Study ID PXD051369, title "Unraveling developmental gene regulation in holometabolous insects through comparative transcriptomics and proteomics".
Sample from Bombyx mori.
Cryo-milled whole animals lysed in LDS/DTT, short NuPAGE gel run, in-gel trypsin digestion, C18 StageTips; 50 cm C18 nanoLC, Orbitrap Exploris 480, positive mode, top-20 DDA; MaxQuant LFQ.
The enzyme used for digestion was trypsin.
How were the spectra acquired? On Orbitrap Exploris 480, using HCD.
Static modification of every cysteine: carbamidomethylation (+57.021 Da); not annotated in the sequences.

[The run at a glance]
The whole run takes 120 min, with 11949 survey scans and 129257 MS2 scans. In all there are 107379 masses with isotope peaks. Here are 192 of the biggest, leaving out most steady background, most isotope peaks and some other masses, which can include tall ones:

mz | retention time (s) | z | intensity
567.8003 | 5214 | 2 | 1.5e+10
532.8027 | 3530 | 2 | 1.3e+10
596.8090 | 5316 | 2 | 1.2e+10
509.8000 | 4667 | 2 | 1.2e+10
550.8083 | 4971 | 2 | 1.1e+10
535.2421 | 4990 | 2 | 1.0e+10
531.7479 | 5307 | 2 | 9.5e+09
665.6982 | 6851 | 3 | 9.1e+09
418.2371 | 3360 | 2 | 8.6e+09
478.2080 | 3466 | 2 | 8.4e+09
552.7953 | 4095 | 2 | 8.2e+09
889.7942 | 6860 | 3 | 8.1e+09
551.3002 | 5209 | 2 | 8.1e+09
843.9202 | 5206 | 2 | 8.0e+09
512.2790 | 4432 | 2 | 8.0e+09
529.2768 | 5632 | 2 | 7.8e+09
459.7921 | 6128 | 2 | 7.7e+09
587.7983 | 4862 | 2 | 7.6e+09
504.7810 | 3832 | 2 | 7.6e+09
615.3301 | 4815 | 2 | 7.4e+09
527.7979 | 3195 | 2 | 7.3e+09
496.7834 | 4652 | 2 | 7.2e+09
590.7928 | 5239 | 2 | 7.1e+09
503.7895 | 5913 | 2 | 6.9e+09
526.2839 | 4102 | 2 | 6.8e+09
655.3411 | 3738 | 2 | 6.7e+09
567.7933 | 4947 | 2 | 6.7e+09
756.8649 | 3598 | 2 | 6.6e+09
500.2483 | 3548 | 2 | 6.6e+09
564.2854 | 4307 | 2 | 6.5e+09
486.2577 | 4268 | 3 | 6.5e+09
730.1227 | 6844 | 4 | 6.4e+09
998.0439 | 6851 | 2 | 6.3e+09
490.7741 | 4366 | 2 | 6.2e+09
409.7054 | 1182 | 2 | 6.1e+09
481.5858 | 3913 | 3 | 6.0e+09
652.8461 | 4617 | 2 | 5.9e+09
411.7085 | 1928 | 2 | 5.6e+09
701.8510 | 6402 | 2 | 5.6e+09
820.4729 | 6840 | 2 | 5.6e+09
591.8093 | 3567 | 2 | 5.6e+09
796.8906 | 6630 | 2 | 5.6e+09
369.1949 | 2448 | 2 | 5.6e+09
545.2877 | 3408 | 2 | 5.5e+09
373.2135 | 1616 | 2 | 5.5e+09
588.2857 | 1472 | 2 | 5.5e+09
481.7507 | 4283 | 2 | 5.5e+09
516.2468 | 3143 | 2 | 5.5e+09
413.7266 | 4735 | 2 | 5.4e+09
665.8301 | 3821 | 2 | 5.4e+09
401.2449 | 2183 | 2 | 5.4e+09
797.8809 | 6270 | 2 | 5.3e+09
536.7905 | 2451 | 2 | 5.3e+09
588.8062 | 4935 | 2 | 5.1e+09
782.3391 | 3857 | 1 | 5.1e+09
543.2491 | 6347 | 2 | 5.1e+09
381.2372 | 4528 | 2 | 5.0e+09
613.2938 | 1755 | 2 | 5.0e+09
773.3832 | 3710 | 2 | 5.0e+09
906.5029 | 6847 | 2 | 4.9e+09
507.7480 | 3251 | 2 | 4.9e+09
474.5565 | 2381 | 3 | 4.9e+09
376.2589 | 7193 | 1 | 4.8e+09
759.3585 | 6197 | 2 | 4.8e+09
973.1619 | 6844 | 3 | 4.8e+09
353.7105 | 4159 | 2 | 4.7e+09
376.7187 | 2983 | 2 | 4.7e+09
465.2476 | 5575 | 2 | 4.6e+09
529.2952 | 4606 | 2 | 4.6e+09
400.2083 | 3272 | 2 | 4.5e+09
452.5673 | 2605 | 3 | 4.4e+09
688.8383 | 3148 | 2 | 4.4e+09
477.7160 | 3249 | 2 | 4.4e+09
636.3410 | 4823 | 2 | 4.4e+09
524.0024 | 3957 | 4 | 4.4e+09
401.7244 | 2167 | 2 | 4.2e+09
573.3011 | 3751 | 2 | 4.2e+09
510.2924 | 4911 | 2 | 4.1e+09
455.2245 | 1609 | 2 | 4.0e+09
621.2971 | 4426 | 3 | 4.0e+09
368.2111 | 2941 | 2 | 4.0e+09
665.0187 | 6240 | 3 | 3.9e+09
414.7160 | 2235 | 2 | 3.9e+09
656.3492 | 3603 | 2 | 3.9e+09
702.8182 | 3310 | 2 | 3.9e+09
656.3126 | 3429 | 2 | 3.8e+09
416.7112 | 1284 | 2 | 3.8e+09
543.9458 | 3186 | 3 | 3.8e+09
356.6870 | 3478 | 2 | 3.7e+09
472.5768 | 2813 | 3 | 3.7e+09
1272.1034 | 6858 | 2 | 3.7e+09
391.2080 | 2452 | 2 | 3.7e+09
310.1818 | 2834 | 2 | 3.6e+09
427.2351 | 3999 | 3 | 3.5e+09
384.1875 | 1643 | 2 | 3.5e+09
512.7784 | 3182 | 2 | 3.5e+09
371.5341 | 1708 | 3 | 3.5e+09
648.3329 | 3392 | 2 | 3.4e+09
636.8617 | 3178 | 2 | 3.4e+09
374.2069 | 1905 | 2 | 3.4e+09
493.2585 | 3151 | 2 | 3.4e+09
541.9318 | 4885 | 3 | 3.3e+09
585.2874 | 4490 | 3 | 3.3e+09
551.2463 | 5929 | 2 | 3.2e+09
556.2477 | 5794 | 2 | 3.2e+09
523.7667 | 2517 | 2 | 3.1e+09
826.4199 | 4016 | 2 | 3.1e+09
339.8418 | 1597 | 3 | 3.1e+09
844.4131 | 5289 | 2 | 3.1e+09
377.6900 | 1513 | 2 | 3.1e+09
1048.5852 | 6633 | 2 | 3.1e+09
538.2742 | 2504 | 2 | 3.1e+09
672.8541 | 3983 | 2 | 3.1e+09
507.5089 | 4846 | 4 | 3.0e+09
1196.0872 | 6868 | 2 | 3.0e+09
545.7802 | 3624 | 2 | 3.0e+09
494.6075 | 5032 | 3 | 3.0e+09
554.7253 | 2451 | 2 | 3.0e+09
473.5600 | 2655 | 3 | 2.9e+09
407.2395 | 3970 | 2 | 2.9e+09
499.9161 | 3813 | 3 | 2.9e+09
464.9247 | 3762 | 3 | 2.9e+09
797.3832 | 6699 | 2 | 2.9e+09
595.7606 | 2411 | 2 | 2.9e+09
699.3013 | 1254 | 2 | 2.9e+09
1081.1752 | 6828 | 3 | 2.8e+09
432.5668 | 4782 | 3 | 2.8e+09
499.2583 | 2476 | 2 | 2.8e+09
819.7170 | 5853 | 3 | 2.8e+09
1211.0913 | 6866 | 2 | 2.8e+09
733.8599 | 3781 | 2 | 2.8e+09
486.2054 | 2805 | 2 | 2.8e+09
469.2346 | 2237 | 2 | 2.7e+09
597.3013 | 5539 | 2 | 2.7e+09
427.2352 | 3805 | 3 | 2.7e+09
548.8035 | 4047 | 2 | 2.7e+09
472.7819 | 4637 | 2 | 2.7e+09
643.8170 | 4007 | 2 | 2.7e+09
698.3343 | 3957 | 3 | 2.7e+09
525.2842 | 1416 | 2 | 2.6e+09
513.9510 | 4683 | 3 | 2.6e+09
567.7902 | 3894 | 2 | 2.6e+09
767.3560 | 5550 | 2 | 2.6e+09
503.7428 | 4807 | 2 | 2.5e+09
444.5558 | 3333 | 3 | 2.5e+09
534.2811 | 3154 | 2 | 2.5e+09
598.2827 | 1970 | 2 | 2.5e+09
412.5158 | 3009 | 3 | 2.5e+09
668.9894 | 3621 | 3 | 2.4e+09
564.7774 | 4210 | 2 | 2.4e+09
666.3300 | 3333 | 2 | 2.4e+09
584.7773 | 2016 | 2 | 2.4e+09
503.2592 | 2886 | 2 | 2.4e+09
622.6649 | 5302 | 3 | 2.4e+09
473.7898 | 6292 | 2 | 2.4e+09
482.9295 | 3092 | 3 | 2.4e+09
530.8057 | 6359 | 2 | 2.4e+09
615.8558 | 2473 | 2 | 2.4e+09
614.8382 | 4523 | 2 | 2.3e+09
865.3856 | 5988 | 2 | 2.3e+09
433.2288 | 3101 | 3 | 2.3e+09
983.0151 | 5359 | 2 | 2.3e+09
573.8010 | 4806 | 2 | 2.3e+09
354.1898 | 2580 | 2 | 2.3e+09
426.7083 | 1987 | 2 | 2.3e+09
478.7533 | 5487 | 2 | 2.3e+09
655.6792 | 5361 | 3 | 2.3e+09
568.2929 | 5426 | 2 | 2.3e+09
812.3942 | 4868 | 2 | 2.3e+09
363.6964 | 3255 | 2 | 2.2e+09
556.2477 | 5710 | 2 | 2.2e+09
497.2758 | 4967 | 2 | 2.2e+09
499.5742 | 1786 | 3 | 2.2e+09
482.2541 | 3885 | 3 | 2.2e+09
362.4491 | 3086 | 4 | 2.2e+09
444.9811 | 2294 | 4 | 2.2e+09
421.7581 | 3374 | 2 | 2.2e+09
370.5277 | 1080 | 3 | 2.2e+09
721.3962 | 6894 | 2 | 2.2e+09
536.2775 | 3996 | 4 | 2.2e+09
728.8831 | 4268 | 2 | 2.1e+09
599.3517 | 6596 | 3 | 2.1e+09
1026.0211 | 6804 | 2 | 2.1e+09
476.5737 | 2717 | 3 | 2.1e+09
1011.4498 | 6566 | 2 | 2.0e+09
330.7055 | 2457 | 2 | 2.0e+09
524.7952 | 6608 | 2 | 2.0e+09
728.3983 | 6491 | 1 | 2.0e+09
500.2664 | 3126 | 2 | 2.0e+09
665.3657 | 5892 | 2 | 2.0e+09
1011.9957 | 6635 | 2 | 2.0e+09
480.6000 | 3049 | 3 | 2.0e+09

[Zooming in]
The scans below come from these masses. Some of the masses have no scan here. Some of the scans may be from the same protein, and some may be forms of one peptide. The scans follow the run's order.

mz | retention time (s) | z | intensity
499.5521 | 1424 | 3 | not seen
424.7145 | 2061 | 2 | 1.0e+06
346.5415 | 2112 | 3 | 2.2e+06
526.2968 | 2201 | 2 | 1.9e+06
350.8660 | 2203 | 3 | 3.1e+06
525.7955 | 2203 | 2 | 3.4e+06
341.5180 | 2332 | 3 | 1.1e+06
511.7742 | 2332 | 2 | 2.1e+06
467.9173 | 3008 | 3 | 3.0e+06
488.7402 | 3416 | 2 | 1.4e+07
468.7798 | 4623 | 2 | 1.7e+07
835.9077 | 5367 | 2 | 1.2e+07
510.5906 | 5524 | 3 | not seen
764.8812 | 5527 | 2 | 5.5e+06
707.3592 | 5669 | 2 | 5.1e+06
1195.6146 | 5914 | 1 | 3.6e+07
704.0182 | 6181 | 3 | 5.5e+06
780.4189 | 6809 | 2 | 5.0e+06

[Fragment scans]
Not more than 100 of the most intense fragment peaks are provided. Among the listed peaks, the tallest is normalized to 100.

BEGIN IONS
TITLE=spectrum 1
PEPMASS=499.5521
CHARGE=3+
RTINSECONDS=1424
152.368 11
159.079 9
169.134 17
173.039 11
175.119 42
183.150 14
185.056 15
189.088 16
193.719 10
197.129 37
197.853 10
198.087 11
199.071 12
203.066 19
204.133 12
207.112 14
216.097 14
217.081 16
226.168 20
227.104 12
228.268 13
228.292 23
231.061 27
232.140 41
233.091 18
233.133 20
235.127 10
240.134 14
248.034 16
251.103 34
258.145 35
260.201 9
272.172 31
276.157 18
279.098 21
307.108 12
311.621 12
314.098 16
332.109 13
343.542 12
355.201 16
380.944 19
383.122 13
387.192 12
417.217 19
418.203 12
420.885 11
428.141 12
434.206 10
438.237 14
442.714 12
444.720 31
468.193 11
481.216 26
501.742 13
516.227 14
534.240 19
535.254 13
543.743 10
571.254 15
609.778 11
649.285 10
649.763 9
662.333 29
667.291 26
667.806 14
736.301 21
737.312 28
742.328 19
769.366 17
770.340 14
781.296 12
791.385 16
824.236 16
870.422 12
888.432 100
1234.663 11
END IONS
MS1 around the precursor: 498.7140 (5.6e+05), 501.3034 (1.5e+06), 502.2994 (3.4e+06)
Putative peptide: YDDTNPEKEEEK [secure]
Annotation: 251.103 is a2 | 258.145 is y2-18 | 276.157 is y2 | 279.098 is b2 | 314.098 is internal DDT-18 | 332.109 is internal DDT | 355.201 is internal PEK | 387.192 is y3-18 | 444.720 is y7^2+ | 501.742 is y8^2+ | 516.227 is y4-18 | 534.240 is y4 | 609.778 is y10^2+ | 662.333 is y5 | 667.291 is y11^2+ | 742.328 is internal PEKEEE | 791.385 is y6 | 870.422 is y7-18 | 888.432 is y7

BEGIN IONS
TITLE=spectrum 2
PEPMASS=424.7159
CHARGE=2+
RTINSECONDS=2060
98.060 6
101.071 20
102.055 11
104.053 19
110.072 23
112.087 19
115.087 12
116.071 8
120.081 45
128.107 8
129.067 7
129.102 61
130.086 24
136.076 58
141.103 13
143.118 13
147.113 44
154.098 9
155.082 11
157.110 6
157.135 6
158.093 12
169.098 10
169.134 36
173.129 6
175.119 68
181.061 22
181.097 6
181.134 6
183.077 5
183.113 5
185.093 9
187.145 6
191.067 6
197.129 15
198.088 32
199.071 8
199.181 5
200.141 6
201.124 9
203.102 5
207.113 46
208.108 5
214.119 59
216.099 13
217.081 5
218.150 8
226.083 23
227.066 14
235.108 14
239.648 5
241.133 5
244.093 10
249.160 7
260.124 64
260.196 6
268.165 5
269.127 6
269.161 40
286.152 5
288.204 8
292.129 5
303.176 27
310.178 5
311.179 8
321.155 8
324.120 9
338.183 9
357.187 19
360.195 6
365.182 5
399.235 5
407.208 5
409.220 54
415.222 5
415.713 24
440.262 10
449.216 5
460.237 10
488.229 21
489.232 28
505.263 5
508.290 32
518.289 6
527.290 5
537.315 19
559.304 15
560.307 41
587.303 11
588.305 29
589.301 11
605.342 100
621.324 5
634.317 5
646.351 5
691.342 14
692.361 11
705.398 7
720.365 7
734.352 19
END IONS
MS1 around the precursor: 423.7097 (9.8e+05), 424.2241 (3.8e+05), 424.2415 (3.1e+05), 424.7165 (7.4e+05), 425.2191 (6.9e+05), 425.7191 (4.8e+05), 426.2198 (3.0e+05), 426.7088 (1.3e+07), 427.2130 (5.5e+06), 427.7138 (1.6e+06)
Putative peptide: QDPVAYR [secure]
Annotation: 101.071 is a1 | 112.087 is imm. R-17 | 136.076 is imm. Y | 157.110 is y1-18 | 158.093 is y1-17 | 175.119 is y1 | 216.099 is a2 | 226.083 is b2-18 | 227.066 is b2-17 | 244.093 is b2 | 268.165 is internal PVA | 303.176 is y5^2+ | 321.155 is y2-17 | 324.120 is b3-17 | 338.183 is y2 | 409.220 is y3 | 415.713 is precursor-18^2+ | 508.290 is y4 | 605.342 is y5 | 720.365 is y6

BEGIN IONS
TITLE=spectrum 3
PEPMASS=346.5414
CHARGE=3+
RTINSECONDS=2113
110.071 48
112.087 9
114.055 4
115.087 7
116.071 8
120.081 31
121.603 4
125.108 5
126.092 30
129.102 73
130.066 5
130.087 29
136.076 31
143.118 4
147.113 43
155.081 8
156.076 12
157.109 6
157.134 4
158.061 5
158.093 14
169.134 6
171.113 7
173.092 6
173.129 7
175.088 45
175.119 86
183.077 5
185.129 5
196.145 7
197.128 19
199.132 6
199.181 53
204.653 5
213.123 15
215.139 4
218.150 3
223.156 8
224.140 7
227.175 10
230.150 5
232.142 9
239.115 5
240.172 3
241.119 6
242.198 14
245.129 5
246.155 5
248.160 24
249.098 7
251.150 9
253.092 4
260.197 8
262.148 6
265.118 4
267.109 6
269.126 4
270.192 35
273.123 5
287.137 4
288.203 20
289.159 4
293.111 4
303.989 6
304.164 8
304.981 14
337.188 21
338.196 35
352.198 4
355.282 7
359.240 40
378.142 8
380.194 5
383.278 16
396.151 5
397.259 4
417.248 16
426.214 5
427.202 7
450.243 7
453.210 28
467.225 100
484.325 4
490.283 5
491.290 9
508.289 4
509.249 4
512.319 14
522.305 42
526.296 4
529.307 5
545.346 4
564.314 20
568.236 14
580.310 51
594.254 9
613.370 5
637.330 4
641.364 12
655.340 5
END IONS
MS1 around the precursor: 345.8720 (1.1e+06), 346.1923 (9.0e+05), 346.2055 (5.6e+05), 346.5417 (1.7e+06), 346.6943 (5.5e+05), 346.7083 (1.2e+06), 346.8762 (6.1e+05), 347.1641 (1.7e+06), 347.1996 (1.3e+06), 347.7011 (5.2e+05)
Putative peptide: RLLEEHLK [secure]
Annotation: 110.071 is imm. H | 112.087 is imm. R-17 | 129.102 is y1-18 | 130.087 is y1-17 | 147.113 is y1 | 199.132 is y3^2+ | 242.198 is a2 | 260.197 is y2 | 270.192 is b2 | 355.282 is a3 | 383.278 is b3 | 397.259 is y3 | 484.325 is a4 | 508.289 is y4-18 | 512.319 is b4 | 526.296 is y4 | 613.370 is a5 | 637.330 is y5-18 | 641.364 is b5 | 655.340 is y5

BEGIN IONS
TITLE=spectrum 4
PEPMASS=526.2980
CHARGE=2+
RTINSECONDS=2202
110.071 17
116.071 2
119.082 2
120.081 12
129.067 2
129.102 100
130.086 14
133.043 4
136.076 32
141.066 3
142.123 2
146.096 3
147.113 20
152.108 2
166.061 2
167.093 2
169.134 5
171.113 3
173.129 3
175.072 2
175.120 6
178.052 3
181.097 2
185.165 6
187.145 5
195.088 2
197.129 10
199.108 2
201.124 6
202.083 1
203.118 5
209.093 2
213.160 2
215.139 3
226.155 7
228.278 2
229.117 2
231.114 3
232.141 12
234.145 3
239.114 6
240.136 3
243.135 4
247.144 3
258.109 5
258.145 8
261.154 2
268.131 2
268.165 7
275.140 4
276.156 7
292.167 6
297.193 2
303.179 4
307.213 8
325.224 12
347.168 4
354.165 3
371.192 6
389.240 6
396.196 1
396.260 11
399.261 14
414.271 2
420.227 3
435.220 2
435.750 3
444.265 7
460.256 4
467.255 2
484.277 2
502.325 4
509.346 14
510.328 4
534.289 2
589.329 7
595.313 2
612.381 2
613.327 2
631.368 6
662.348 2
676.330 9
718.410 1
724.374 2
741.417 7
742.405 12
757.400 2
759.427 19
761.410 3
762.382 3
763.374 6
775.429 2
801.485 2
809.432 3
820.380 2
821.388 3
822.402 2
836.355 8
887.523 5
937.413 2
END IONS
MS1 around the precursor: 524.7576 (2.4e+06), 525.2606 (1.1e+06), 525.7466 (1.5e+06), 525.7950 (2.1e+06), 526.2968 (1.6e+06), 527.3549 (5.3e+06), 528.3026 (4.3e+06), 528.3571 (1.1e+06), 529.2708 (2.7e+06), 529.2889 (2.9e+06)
Putative peptide: YKQELLEK via the M+1 peak [secure]
Annotation: 129.102 is y1-18 | 130.086 is y1-17 | 136.076 is imm. Y | 147.113 is y1 | 258.145 is y2-18 | 275.140 is b4^2+ | 276.156 is y2 | 292.167 is b2 | 371.192 is internal QEL | 389.240 is y3 | 420.227 is b3 | 435.750 is y7-17^2+ | 444.265 is y7^2+ | 484.277 is internal QELL | 502.325 is y4 | 631.368 is y5 | 662.348 is b5 | 741.417 is y6-18 | 742.405 is y6-17 | 759.427 is y6 | 887.523 is y7

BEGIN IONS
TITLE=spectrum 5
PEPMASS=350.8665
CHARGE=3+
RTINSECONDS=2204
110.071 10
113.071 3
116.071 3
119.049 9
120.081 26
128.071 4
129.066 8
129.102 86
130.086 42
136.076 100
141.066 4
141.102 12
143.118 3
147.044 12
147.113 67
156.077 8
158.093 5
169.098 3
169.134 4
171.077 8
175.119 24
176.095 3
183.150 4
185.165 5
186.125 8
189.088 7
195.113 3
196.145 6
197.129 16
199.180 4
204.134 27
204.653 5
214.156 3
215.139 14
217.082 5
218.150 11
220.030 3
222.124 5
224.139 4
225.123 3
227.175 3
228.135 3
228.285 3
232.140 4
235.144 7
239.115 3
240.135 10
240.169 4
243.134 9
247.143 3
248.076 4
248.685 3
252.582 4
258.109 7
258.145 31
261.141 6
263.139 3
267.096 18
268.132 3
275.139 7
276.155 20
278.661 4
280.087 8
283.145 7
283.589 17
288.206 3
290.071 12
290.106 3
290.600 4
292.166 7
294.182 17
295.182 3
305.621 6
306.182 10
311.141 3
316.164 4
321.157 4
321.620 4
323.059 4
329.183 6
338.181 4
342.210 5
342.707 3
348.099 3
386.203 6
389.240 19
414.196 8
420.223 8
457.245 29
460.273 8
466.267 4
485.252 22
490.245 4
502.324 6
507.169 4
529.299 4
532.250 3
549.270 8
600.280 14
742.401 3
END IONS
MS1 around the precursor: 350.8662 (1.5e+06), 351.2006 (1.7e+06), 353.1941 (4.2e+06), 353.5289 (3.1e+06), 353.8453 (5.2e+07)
Putative peptide: YKQELLEK [secure]
Annotation: 129.102 is y1-18 | 130.086 is y1-17 | 136.076 is imm. Y | 147.113 is y1 | 258.145 is y2-18 | 275.139 is b4^2+ | 276.155 is y2 | 292.166 is b2 | 386.203 is internal KQE | 389.240 is y3 | 420.223 is b3 | 502.324 is y4 | 549.270 is b4 | 742.401 is y6-17

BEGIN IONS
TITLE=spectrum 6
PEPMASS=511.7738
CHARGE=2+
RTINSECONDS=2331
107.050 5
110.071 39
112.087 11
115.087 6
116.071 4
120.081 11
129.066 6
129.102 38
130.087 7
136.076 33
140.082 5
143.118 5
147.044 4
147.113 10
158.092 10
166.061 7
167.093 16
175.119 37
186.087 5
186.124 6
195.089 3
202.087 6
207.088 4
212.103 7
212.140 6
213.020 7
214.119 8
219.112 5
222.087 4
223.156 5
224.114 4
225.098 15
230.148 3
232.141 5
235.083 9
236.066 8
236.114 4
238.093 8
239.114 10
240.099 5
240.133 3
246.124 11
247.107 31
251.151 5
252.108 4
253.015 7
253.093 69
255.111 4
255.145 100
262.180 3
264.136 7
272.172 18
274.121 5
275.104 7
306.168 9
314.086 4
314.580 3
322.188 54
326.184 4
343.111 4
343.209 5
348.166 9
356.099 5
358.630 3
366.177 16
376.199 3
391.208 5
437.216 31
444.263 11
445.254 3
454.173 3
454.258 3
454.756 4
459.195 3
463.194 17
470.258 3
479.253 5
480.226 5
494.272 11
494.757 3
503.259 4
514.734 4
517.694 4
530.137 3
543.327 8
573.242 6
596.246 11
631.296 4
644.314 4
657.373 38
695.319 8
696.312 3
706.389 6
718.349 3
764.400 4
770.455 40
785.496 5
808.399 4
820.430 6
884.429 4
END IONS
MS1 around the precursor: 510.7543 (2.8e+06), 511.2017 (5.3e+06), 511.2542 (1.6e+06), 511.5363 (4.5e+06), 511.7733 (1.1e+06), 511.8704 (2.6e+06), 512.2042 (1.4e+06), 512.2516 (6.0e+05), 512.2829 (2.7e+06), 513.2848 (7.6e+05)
Putative peptide: DHLNVTAPR [secure]
Annotation: 110.071 is imm. H | 112.087 is imm. R-17 | 158.092 is y1-17 | 175.119 is y1 | 214.119 is y4-17^2+ | 223.156 is internal HL-28 | 225.098 is a2 | 235.083 is b2-18 | 251.151 is internal HL | 253.093 is b2 | 255.145 is y2-17 | 272.172 is y2 | 326.184 is y3-17 | 343.209 is y3 | 348.166 is b3-18 | 366.177 is b3 | 444.263 is y4 | 445.254 is y8-18^2+ | 454.258 is y8^2+ | 463.194 is b4-17 | 480.226 is b4 | 503.259 is precursor-17^2+ | 543.327 is y5 | 657.373 is y6 | 770.455 is y7

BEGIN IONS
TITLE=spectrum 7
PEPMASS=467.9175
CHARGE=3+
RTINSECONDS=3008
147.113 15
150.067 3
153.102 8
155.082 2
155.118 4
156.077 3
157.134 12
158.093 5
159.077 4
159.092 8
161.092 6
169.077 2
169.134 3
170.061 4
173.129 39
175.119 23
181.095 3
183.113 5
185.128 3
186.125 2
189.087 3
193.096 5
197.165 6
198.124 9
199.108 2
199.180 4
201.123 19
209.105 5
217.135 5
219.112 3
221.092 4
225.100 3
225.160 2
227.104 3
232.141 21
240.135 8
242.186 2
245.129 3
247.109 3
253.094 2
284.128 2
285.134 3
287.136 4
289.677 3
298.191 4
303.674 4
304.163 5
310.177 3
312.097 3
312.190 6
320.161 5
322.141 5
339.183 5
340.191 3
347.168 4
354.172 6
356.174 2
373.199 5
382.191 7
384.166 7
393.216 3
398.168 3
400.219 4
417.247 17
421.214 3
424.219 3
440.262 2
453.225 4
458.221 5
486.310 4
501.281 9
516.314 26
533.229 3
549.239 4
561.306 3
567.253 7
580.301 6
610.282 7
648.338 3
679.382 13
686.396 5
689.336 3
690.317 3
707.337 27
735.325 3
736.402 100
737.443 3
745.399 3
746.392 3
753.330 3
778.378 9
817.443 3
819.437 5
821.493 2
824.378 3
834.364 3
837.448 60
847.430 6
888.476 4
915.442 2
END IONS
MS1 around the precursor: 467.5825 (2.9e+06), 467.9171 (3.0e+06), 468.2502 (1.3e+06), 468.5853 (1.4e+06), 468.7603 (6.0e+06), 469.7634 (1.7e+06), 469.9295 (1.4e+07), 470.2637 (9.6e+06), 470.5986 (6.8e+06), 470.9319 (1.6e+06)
Putative peptide: KLPFHAPGENYK via the M+1 peak [probable]
Annotation: 147.113 is y1 | 225.160 is b2-17 | 242.186 is b2 | 303.674 is b5-17^2+ | 310.177 is y2 | 312.190 is b5^2+ | 354.172 is y6^2+ | 424.219 is y3 | 458.221 is y8^2+ | 486.310 is b4 | 610.282 is y5 | 689.336 is y6-18 | 690.317 is y6-17 | 707.337 is y6 | 778.378 is y7 | 915.442 is y8

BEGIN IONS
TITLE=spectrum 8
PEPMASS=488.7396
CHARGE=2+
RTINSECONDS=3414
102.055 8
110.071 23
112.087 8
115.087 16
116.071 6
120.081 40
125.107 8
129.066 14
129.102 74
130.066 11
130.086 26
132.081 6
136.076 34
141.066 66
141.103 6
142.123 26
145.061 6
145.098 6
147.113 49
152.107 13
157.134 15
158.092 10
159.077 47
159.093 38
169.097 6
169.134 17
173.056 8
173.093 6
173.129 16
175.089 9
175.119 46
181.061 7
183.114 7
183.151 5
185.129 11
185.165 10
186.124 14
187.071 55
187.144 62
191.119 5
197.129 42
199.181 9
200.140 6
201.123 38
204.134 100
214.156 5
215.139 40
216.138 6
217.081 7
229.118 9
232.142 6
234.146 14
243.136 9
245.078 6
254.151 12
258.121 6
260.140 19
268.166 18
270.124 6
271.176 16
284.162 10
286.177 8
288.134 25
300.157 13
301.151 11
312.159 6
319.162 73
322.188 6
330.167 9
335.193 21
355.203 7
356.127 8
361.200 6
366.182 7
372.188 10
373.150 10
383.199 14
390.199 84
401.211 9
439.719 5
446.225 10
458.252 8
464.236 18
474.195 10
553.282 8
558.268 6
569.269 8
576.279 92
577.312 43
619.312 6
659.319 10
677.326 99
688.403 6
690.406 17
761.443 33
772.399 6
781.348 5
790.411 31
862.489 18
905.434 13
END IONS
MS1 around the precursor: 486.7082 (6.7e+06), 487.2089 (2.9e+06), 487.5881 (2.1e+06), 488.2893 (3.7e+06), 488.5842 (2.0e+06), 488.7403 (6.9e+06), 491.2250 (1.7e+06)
Putative peptide: ADLTWADGK [secure]
Annotation: 129.102 is y1-18 | 130.086 is y1-17 | 145.061 is internal DG-28 | 147.113 is y1 | 159.077 is a2 | 159.093 is imm. W | 173.056 is internal DG | 186.124 is y2-18 | 187.071 is b2 | 187.144 is internal LT-28 | 197.129 is internal LT-18 | 201.123 is internal DL-28 | 204.134 is y2 | 215.139 is internal LT | 229.118 is internal DL | 260.140 is internal TW-28 | 270.124 is internal TW-18 | 288.134 is internal TW | 300.157 is b3 | 301.151 is y3-18 | 319.162 is y3 | 330.167 is internal DLT | 372.188 is y4-18 | 373.150 is internal WAD | 390.199 is y4 | 558.268 is y5-18 | 569.269 is b5-18 | 576.279 is y5 | 659.319 is y6-18 | 677.326 is y6 | 772.399 is y7-18 | 790.411 is y7 | 905.434 is y8

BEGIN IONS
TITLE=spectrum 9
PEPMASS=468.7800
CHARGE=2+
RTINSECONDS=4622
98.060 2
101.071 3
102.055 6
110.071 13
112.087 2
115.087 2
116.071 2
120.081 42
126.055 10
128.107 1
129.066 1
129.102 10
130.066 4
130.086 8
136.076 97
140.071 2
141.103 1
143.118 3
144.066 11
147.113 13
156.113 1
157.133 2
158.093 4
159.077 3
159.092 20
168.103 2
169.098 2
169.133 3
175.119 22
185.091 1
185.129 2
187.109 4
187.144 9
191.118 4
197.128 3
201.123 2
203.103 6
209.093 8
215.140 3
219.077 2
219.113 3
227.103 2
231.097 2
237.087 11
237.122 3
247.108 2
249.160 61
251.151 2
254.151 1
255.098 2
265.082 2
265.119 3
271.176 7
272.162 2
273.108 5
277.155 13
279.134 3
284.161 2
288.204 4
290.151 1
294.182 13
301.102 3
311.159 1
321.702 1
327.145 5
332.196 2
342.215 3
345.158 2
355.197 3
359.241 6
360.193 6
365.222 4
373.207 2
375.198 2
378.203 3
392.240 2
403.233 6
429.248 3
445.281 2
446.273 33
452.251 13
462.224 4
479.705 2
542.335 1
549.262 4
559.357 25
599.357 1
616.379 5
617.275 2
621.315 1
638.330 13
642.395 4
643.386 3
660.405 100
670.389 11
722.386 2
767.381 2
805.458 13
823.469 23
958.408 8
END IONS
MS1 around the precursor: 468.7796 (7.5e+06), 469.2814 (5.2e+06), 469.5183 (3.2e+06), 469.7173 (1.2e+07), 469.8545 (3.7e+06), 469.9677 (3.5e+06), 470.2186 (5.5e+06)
Putative peptide: LYTLSALR [secure]
Annotation: 112.087 is imm. R-17 | 136.076 is imm. Y | 157.133 is internal AL-28 | 158.093 is y1-17 | 159.077 is internal SA | 175.119 is y1 | 185.129 is internal AL | 187.144 is internal TL-28 | 197.128 is internal TL-18 | 201.123 is internal LS | 215.140 is internal TL | 237.122 is internal YT-28 | 247.108 is internal YT-18 | 249.160 is a2 | 254.151 is internal LSA-18 | 265.119 is internal YT | 271.176 is y2-17 | 272.162 is internal LSA | 277.155 is b2 | 288.204 is y2 | 321.702 is y6-18^2+ | 342.215 is y3-17 | 359.241 is y3 | 360.193 is b3-18 | 373.207 is internal TLSA | 378.203 is b3 | 403.233 is y7-18^2+ | 429.248 is y4-17 | 446.273 is y4 | 542.335 is y5-17 | 559.357 is y5 | 642.395 is y6-18 | 660.405 is y6 | 805.458 is y7-18 | 823.469 is y7

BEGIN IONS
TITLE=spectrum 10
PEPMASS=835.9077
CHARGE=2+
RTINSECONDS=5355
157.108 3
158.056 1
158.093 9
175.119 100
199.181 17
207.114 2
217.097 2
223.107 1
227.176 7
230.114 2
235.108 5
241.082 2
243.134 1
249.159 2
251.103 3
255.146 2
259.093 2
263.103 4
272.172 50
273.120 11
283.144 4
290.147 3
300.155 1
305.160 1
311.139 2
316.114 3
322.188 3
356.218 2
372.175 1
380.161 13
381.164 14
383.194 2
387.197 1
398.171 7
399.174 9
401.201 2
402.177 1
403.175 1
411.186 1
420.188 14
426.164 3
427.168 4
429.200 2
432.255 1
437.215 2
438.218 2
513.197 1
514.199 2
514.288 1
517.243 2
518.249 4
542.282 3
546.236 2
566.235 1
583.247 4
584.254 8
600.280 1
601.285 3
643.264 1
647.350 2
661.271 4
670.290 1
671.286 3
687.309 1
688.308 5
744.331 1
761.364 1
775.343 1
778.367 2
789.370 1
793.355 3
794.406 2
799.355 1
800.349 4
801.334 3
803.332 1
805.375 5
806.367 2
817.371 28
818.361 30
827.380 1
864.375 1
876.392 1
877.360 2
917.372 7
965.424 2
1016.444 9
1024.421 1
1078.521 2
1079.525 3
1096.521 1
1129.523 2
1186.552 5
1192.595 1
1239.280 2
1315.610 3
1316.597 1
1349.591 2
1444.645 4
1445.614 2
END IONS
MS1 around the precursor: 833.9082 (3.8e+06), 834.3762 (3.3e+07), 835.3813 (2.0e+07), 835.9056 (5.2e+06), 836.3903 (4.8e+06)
Putative peptide: LIEEGIVNDWDDPR [secure]
Annotation: 157.108 is y1-18 | 158.093 is y1-17 | 175.119 is y1 | 199.181 is a2 | 227.176 is b2 | 241.082 is internal EE-18 | 243.134 is internal IE | 255.146 is y2-17 | 259.093 is internal EE | 272.172 is y2 | 300.155 is internal EGI | 316.114 is internal EEG | 356.218 is b3 | 372.175 is internal IEE | 387.197 is y3 | 429.200 is internal IEEG | 514.288 is a5 | 542.282 is b5 | 670.290 is y5-18 | 671.286 is y5-17 | 688.308 is y5 | 803.332 is y6 | 917.372 is y7 | 1016.444 is y8 | 1129.523 is y9 | 1186.552 is y10 | 1444.645 is y12

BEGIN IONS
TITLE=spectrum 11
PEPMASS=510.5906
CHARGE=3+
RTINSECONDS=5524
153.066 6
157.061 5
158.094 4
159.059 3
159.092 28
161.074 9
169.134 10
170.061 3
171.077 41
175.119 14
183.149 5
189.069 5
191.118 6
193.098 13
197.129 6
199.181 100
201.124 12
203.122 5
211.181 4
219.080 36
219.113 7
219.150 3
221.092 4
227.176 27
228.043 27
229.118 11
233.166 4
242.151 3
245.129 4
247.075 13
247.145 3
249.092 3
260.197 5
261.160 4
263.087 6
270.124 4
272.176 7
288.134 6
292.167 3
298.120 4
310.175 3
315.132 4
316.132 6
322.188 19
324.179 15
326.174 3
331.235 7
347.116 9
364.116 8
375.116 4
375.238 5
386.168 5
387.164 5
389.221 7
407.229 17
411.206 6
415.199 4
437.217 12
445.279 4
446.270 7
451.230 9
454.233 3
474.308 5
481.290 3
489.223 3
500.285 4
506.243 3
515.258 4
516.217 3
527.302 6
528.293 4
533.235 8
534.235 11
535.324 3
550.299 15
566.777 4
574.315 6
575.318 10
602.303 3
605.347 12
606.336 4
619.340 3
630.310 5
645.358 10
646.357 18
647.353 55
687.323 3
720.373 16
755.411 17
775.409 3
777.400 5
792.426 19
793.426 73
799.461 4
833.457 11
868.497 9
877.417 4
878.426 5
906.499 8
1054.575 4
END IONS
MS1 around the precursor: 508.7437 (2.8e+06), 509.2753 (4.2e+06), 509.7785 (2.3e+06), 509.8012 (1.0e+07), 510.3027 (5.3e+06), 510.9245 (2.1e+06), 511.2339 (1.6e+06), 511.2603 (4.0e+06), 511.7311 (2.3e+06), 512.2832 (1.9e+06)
Putative peptide: DMVEWLGYKPYK via the M+1 peak [probable]
Annotation: 159.092 is imm. W | 219.080 is a2 | 247.075 is b2 | 292.167 is y2-18 | 310.175 is y2 | 389.221 is y3-18 | 407.229 is y3 | 535.324 is y4 | 755.411 is y6 | 868.497 is y7 | 1054.575 is y8

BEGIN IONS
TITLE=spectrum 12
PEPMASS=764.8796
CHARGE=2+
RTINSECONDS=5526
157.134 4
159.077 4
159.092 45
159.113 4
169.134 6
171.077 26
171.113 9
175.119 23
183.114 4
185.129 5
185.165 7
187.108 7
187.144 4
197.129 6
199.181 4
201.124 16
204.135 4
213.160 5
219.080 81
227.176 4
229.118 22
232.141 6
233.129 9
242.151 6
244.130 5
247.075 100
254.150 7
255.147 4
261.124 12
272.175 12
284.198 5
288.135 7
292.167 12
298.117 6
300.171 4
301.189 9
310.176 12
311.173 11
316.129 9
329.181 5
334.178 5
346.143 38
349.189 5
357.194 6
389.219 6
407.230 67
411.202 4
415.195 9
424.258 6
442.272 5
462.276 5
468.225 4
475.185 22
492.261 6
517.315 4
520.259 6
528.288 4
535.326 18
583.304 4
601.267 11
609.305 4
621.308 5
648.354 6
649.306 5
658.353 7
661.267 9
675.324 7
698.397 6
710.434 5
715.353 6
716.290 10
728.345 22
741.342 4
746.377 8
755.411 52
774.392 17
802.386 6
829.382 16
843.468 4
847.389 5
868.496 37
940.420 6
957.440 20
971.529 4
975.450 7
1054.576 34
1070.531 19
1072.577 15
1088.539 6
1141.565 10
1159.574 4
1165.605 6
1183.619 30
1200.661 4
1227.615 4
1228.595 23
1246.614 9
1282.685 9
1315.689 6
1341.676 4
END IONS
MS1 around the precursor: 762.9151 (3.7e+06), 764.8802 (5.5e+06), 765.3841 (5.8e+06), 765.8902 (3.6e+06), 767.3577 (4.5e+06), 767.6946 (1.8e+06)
Putative peptide: DMVEWLGYKPYK [secure]
Annotation: 159.092 is imm. W | 171.113 is internal LG | 201.124 is internal VE-28 | 219.080 is a2 | 229.118 is internal VE | 233.129 is internal PY-28 | 247.075 is b2 | 261.124 is internal PY | 272.175 is internal WL-28 | 288.135 is internal EW-28 | 292.167 is y2-18 | 300.171 is internal WL | 310.176 is y2 | 316.129 is internal EW | 334.178 is internal LGY | 346.143 is b3 | 349.189 is internal GYK | 357.194 is internal WLG | 389.219 is y3-18 | 407.230 is y3 | 462.276 is internal LGYK | 475.185 is b4 | 517.315 is y4-18 | 520.259 is internal WLGY | 528.288 is internal VEWL | 535.326 is y4 | 583.304 is y9-18^2+ | 661.267 is b5 | 755.411 is y6 | 868.496 is y7 | 1054.576 is y8 | 1165.605 is y9-18 | 1183.619 is y9 | 1282.685 is y10

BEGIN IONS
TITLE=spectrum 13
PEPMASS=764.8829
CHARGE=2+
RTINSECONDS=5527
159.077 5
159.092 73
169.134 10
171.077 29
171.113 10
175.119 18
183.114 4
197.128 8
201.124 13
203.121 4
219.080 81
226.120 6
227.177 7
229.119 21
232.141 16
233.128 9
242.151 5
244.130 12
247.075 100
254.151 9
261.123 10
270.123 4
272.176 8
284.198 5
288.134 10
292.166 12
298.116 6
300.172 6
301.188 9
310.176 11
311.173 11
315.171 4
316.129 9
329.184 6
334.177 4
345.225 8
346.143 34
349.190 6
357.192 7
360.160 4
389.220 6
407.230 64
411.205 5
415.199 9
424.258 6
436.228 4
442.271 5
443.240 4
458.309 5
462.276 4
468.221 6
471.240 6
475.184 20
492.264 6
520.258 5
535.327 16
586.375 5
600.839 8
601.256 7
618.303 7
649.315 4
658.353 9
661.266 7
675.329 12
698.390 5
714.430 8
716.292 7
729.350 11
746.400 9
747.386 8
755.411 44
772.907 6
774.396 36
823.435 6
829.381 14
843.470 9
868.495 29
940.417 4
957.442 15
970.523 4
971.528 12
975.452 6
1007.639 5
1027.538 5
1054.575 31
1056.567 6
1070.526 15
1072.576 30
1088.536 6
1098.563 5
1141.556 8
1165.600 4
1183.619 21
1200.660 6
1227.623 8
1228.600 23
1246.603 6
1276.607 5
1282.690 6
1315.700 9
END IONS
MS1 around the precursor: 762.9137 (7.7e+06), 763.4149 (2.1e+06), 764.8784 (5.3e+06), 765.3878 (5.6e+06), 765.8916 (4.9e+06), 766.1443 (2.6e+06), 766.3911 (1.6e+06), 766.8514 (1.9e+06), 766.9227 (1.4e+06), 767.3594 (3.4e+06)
Same precursor as scan 12 and at about the same time. Shared peaks include scan 12's y2, y3, y4, y6, y7, y8, y9 and y10.
Putative peptide: DMVEWLGYKPYK [secure]
Annotation: 159.092 is imm. W | 171.113 is internal LG | 201.124 is internal VE-28 | 219.080 is a2 | 229.119 is internal VE | 233.128 is internal PY-28 | 247.075 is b2 | 261.123 is internal PY | 272.176 is internal WL-28 | 288.134 is internal EW-28 | 292.166 is y2-18 | 300.172 is internal WL | 310.176 is y2 | 316.129 is internal EW | 334.177 is internal LGY | 346.143 is b3 | 349.190 is internal GYK | 357.192 is internal WLG | 360.160 is internal MVE | 389.220 is y3-18 | 407.230 is y3 | 415.199 is internal VEW | 475.184 is b4 | 520.258 is internal WLGY | 535.327 is y4 | 661.266 is b5 | 698.390 is y5 | 755.411 is y6 | 868.495 is y7 | 1054.575 is y8 | 1165.600 is y9-18 | 1183.619 is y9 | 1282.690 is y10

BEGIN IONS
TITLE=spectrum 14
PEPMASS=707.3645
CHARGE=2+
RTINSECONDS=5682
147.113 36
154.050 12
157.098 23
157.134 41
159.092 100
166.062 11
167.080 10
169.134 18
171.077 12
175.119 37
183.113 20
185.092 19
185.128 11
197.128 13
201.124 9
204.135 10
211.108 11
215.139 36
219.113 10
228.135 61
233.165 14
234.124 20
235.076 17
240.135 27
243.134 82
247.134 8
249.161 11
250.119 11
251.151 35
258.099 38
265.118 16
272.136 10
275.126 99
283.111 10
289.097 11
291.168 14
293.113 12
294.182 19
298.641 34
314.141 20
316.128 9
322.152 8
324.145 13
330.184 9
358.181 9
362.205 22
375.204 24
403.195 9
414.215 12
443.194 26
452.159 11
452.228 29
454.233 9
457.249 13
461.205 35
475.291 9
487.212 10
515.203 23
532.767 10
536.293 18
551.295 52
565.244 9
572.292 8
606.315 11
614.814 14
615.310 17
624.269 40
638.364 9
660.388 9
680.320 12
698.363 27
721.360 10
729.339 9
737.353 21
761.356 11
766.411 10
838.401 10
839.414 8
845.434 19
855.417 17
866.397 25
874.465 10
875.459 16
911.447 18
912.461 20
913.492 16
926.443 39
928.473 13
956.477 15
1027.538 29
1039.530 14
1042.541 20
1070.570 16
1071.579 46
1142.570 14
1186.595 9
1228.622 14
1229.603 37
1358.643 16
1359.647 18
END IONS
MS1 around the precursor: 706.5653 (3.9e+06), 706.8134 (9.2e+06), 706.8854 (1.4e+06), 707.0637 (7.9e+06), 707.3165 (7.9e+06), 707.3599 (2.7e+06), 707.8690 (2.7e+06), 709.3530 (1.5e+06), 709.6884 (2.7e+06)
Putative peptide: LNFICQYIASGK [probable]
Annotation: 147.113 is y1 | 204.135 is y2 | 211.108 is b2-17 | 228.135 is b2 | 291.168 is y3 | 358.181 is b3-17 | 362.205 is y4 | 375.204 is b3 | 475.291 is y5 | 698.363 is precursor-18^2+ | 766.411 is y7 | 926.443 is y8 | 1039.530 is y9 | 1186.595 is y10

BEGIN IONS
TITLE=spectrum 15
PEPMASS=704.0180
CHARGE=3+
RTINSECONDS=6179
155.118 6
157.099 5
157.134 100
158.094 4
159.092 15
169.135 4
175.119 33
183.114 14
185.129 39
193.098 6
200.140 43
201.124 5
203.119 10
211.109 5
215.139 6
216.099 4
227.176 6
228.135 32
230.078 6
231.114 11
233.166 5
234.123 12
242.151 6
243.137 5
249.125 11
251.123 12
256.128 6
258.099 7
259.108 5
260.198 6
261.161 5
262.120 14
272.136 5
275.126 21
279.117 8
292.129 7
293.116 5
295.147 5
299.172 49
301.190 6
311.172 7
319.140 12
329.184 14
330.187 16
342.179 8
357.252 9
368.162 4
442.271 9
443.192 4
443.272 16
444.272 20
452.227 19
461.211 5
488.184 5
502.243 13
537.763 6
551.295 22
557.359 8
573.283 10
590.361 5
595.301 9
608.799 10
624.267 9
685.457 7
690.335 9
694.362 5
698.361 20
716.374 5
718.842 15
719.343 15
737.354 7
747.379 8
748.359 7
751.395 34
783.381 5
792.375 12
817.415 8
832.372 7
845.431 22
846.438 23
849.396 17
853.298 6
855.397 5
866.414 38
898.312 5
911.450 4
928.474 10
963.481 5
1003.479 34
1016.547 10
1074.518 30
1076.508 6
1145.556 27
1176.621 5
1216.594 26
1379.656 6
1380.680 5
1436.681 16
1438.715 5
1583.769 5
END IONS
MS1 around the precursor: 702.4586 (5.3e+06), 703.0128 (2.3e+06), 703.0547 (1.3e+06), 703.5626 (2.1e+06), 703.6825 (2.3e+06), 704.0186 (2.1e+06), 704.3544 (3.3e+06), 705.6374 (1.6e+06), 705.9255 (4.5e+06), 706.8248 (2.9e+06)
Putative peptide: AININFGYAAAHDGVCFLR via the M+1 peak [secure]
Annotation: 157.099 is internal GV | 157.134 is a2 | 158.094 is y1-17 | 175.119 is y1 | 185.129 is b2 | 200.140 is internal IN-28 | 228.135 is internal IN | 233.166 is internal FL-28 | 234.123 is internal NF-28 | 261.161 is internal FL | 262.120 is internal NF | 292.129 is internal GYA | 299.172 is b3 | 319.140 is internal NFG | 342.179 is internal NIN | 368.162 is internal FGY | 502.243 is y8^2+ | 537.763 is y9^2+ | 573.283 is y10^2+ | 595.301 is y4 | 608.799 is y11^2+ | 690.335 is y12^2+ | 718.842 is y13^2+ | 719.343 is y13^2+ isotope | 751.395 is y6 | 792.375 is y14^2+ | 849.396 is y15^2+ | 866.414 is y7 | 1003.479 is y8 | 1074.518 is y9 | 1145.556 is y10 | 1216.594 is y11 | 1379.656 is y12 | 1436.681 is y13

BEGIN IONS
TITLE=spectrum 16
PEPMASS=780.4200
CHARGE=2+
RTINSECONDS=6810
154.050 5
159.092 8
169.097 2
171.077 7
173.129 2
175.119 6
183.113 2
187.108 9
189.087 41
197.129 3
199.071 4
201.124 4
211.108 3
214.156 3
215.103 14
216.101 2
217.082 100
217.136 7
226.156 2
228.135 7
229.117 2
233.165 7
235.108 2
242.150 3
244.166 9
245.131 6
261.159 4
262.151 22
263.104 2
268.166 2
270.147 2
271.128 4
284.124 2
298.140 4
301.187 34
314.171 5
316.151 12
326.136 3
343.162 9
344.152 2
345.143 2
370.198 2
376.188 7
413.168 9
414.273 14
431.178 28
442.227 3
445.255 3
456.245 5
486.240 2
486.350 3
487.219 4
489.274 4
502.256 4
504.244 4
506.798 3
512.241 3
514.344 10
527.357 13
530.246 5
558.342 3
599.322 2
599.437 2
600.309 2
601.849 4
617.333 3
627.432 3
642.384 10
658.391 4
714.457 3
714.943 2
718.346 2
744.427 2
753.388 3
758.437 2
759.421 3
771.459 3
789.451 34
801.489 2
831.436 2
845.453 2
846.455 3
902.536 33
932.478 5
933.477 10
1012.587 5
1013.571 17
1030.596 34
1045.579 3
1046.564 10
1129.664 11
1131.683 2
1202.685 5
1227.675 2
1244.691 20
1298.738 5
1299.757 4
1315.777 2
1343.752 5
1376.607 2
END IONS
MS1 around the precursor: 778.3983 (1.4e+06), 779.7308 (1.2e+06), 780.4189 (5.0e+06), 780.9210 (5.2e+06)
Putative peptide: SEVDVQIFDLLGPK [secure]
Annotation: 187.108 is internal VD-28 | 189.087 is a2 | 199.071 is b2-18 | 201.124 is internal EV-28 | 211.108 is internal EV-18 | 214.156 is internal QI-28 | 215.103 is internal VD | 217.082 is b2 | 226.156 is y2-18 | 228.135 is internal VQ | 229.117 is internal EV | 233.165 is internal IF-28 | 235.108 is internal FD-28 | 242.150 is internal QI | 244.166 is y2 | 261.159 is internal IF | 263.104 is internal FD | 268.166 is internal LGP | 298.140 is b3-18 | 301.187 is y3 | 314.171 is internal VDV | 316.151 is b3 | 343.162 is internal DVQ | 376.188 is internal IFD | 413.168 is b4-18 | 414.273 is y4 | 431.178 is b4 | 442.227 is internal VDVQ | 456.245 is internal DVQI | 489.274 is internal IFDL | 504.244 is internal QIFD | 506.798 is y9-18^2+ | 512.241 is b5-18 | 527.357 is y5 | 530.246 is b5 | 642.384 is y6 | 789.451 is y7 | 902.536 is y8 | 1012.587 is y9-18 | 1013.571 is y9-17 | 1030.596 is y9 | 1129.664 is y10 | 1244.691 is y11 | 1343.752 is y12

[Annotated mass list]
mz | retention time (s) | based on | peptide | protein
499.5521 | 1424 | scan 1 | YDDTNPEKEEEK | Probable glutamine--tRNA ligase (A0A8R2R210)
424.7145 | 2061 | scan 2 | QDPVAYR | Probable glutamine--tRNA ligase (A0A8R2R210)
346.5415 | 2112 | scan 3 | RLLEEHLK | Probable glutamine--tRNA ligase (A0A8R2R210)
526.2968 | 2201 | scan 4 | YKQELLEK via the M+1 peak | Probable glutamine--tRNA ligase (A0A8R2R210)
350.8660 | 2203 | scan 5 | YKQELLEK | Probable glutamine--tRNA ligase (A0A8R2R210)
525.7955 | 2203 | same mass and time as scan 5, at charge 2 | YKQELLEK | Probable glutamine--tRNA ligase (A0A8R2R210)
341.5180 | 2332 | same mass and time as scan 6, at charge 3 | DHLNVTAPR | Probable glutamine--tRNA ligase (A0A8R2R210)
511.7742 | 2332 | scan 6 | DHLNVTAPR | Probable glutamine--tRNA ligase (A0A8R2R210)
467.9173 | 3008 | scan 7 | KLPFHAPGENYK via the M+1 peak | Probable glutamine--tRNA ligase (A0A8R2R210)
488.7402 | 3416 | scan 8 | ADLTWADGK | Probable glutamine--tRNA ligase (A0A8R2R210)
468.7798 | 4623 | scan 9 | LYTLSALR | Probable glutamine--tRNA ligase (A0A8R2R210)
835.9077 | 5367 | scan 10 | LIEEGIVNDWDDPR | Probable glutamine--tRNA ligase (A0A8R2R210)
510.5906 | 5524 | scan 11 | DMVEWLGYKPYK via the M+1 peak | Probable glutamine--tRNA ligase (A0A8R2R210)
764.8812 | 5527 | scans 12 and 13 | DMVEWLGYKPYK | Probable glutamine--tRNA ligase (A0A8R2R210)
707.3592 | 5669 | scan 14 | LNFICQYIASGK | Probable glutamine--tRNA ligase (A0A8R2R210)
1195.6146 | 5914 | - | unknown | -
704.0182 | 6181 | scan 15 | AININFGYAAAHDGVCFLR via the M+1 peak | Probable glutamine--tRNA ligase (A0A8R2R210)
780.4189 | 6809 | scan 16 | SEVDVQIFDLLGPK | Probable glutamine--tRNA ligase (A0A8R2R210)

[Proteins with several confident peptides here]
- Scans 1, 2, 3, 4, 5, 6, 7, 8, 9, 10, 11, 12, 13, 14, 15 and 16: 13 peptides of Probable glutamine--tRNA ligase (A0A8R2R210). These scans cover residues 68-79, 133-140, 155-163, 167-180, 235-246, 258-265, 290-320, 327-338, 420-426, 509-530 and 566-574 of its 780 residues.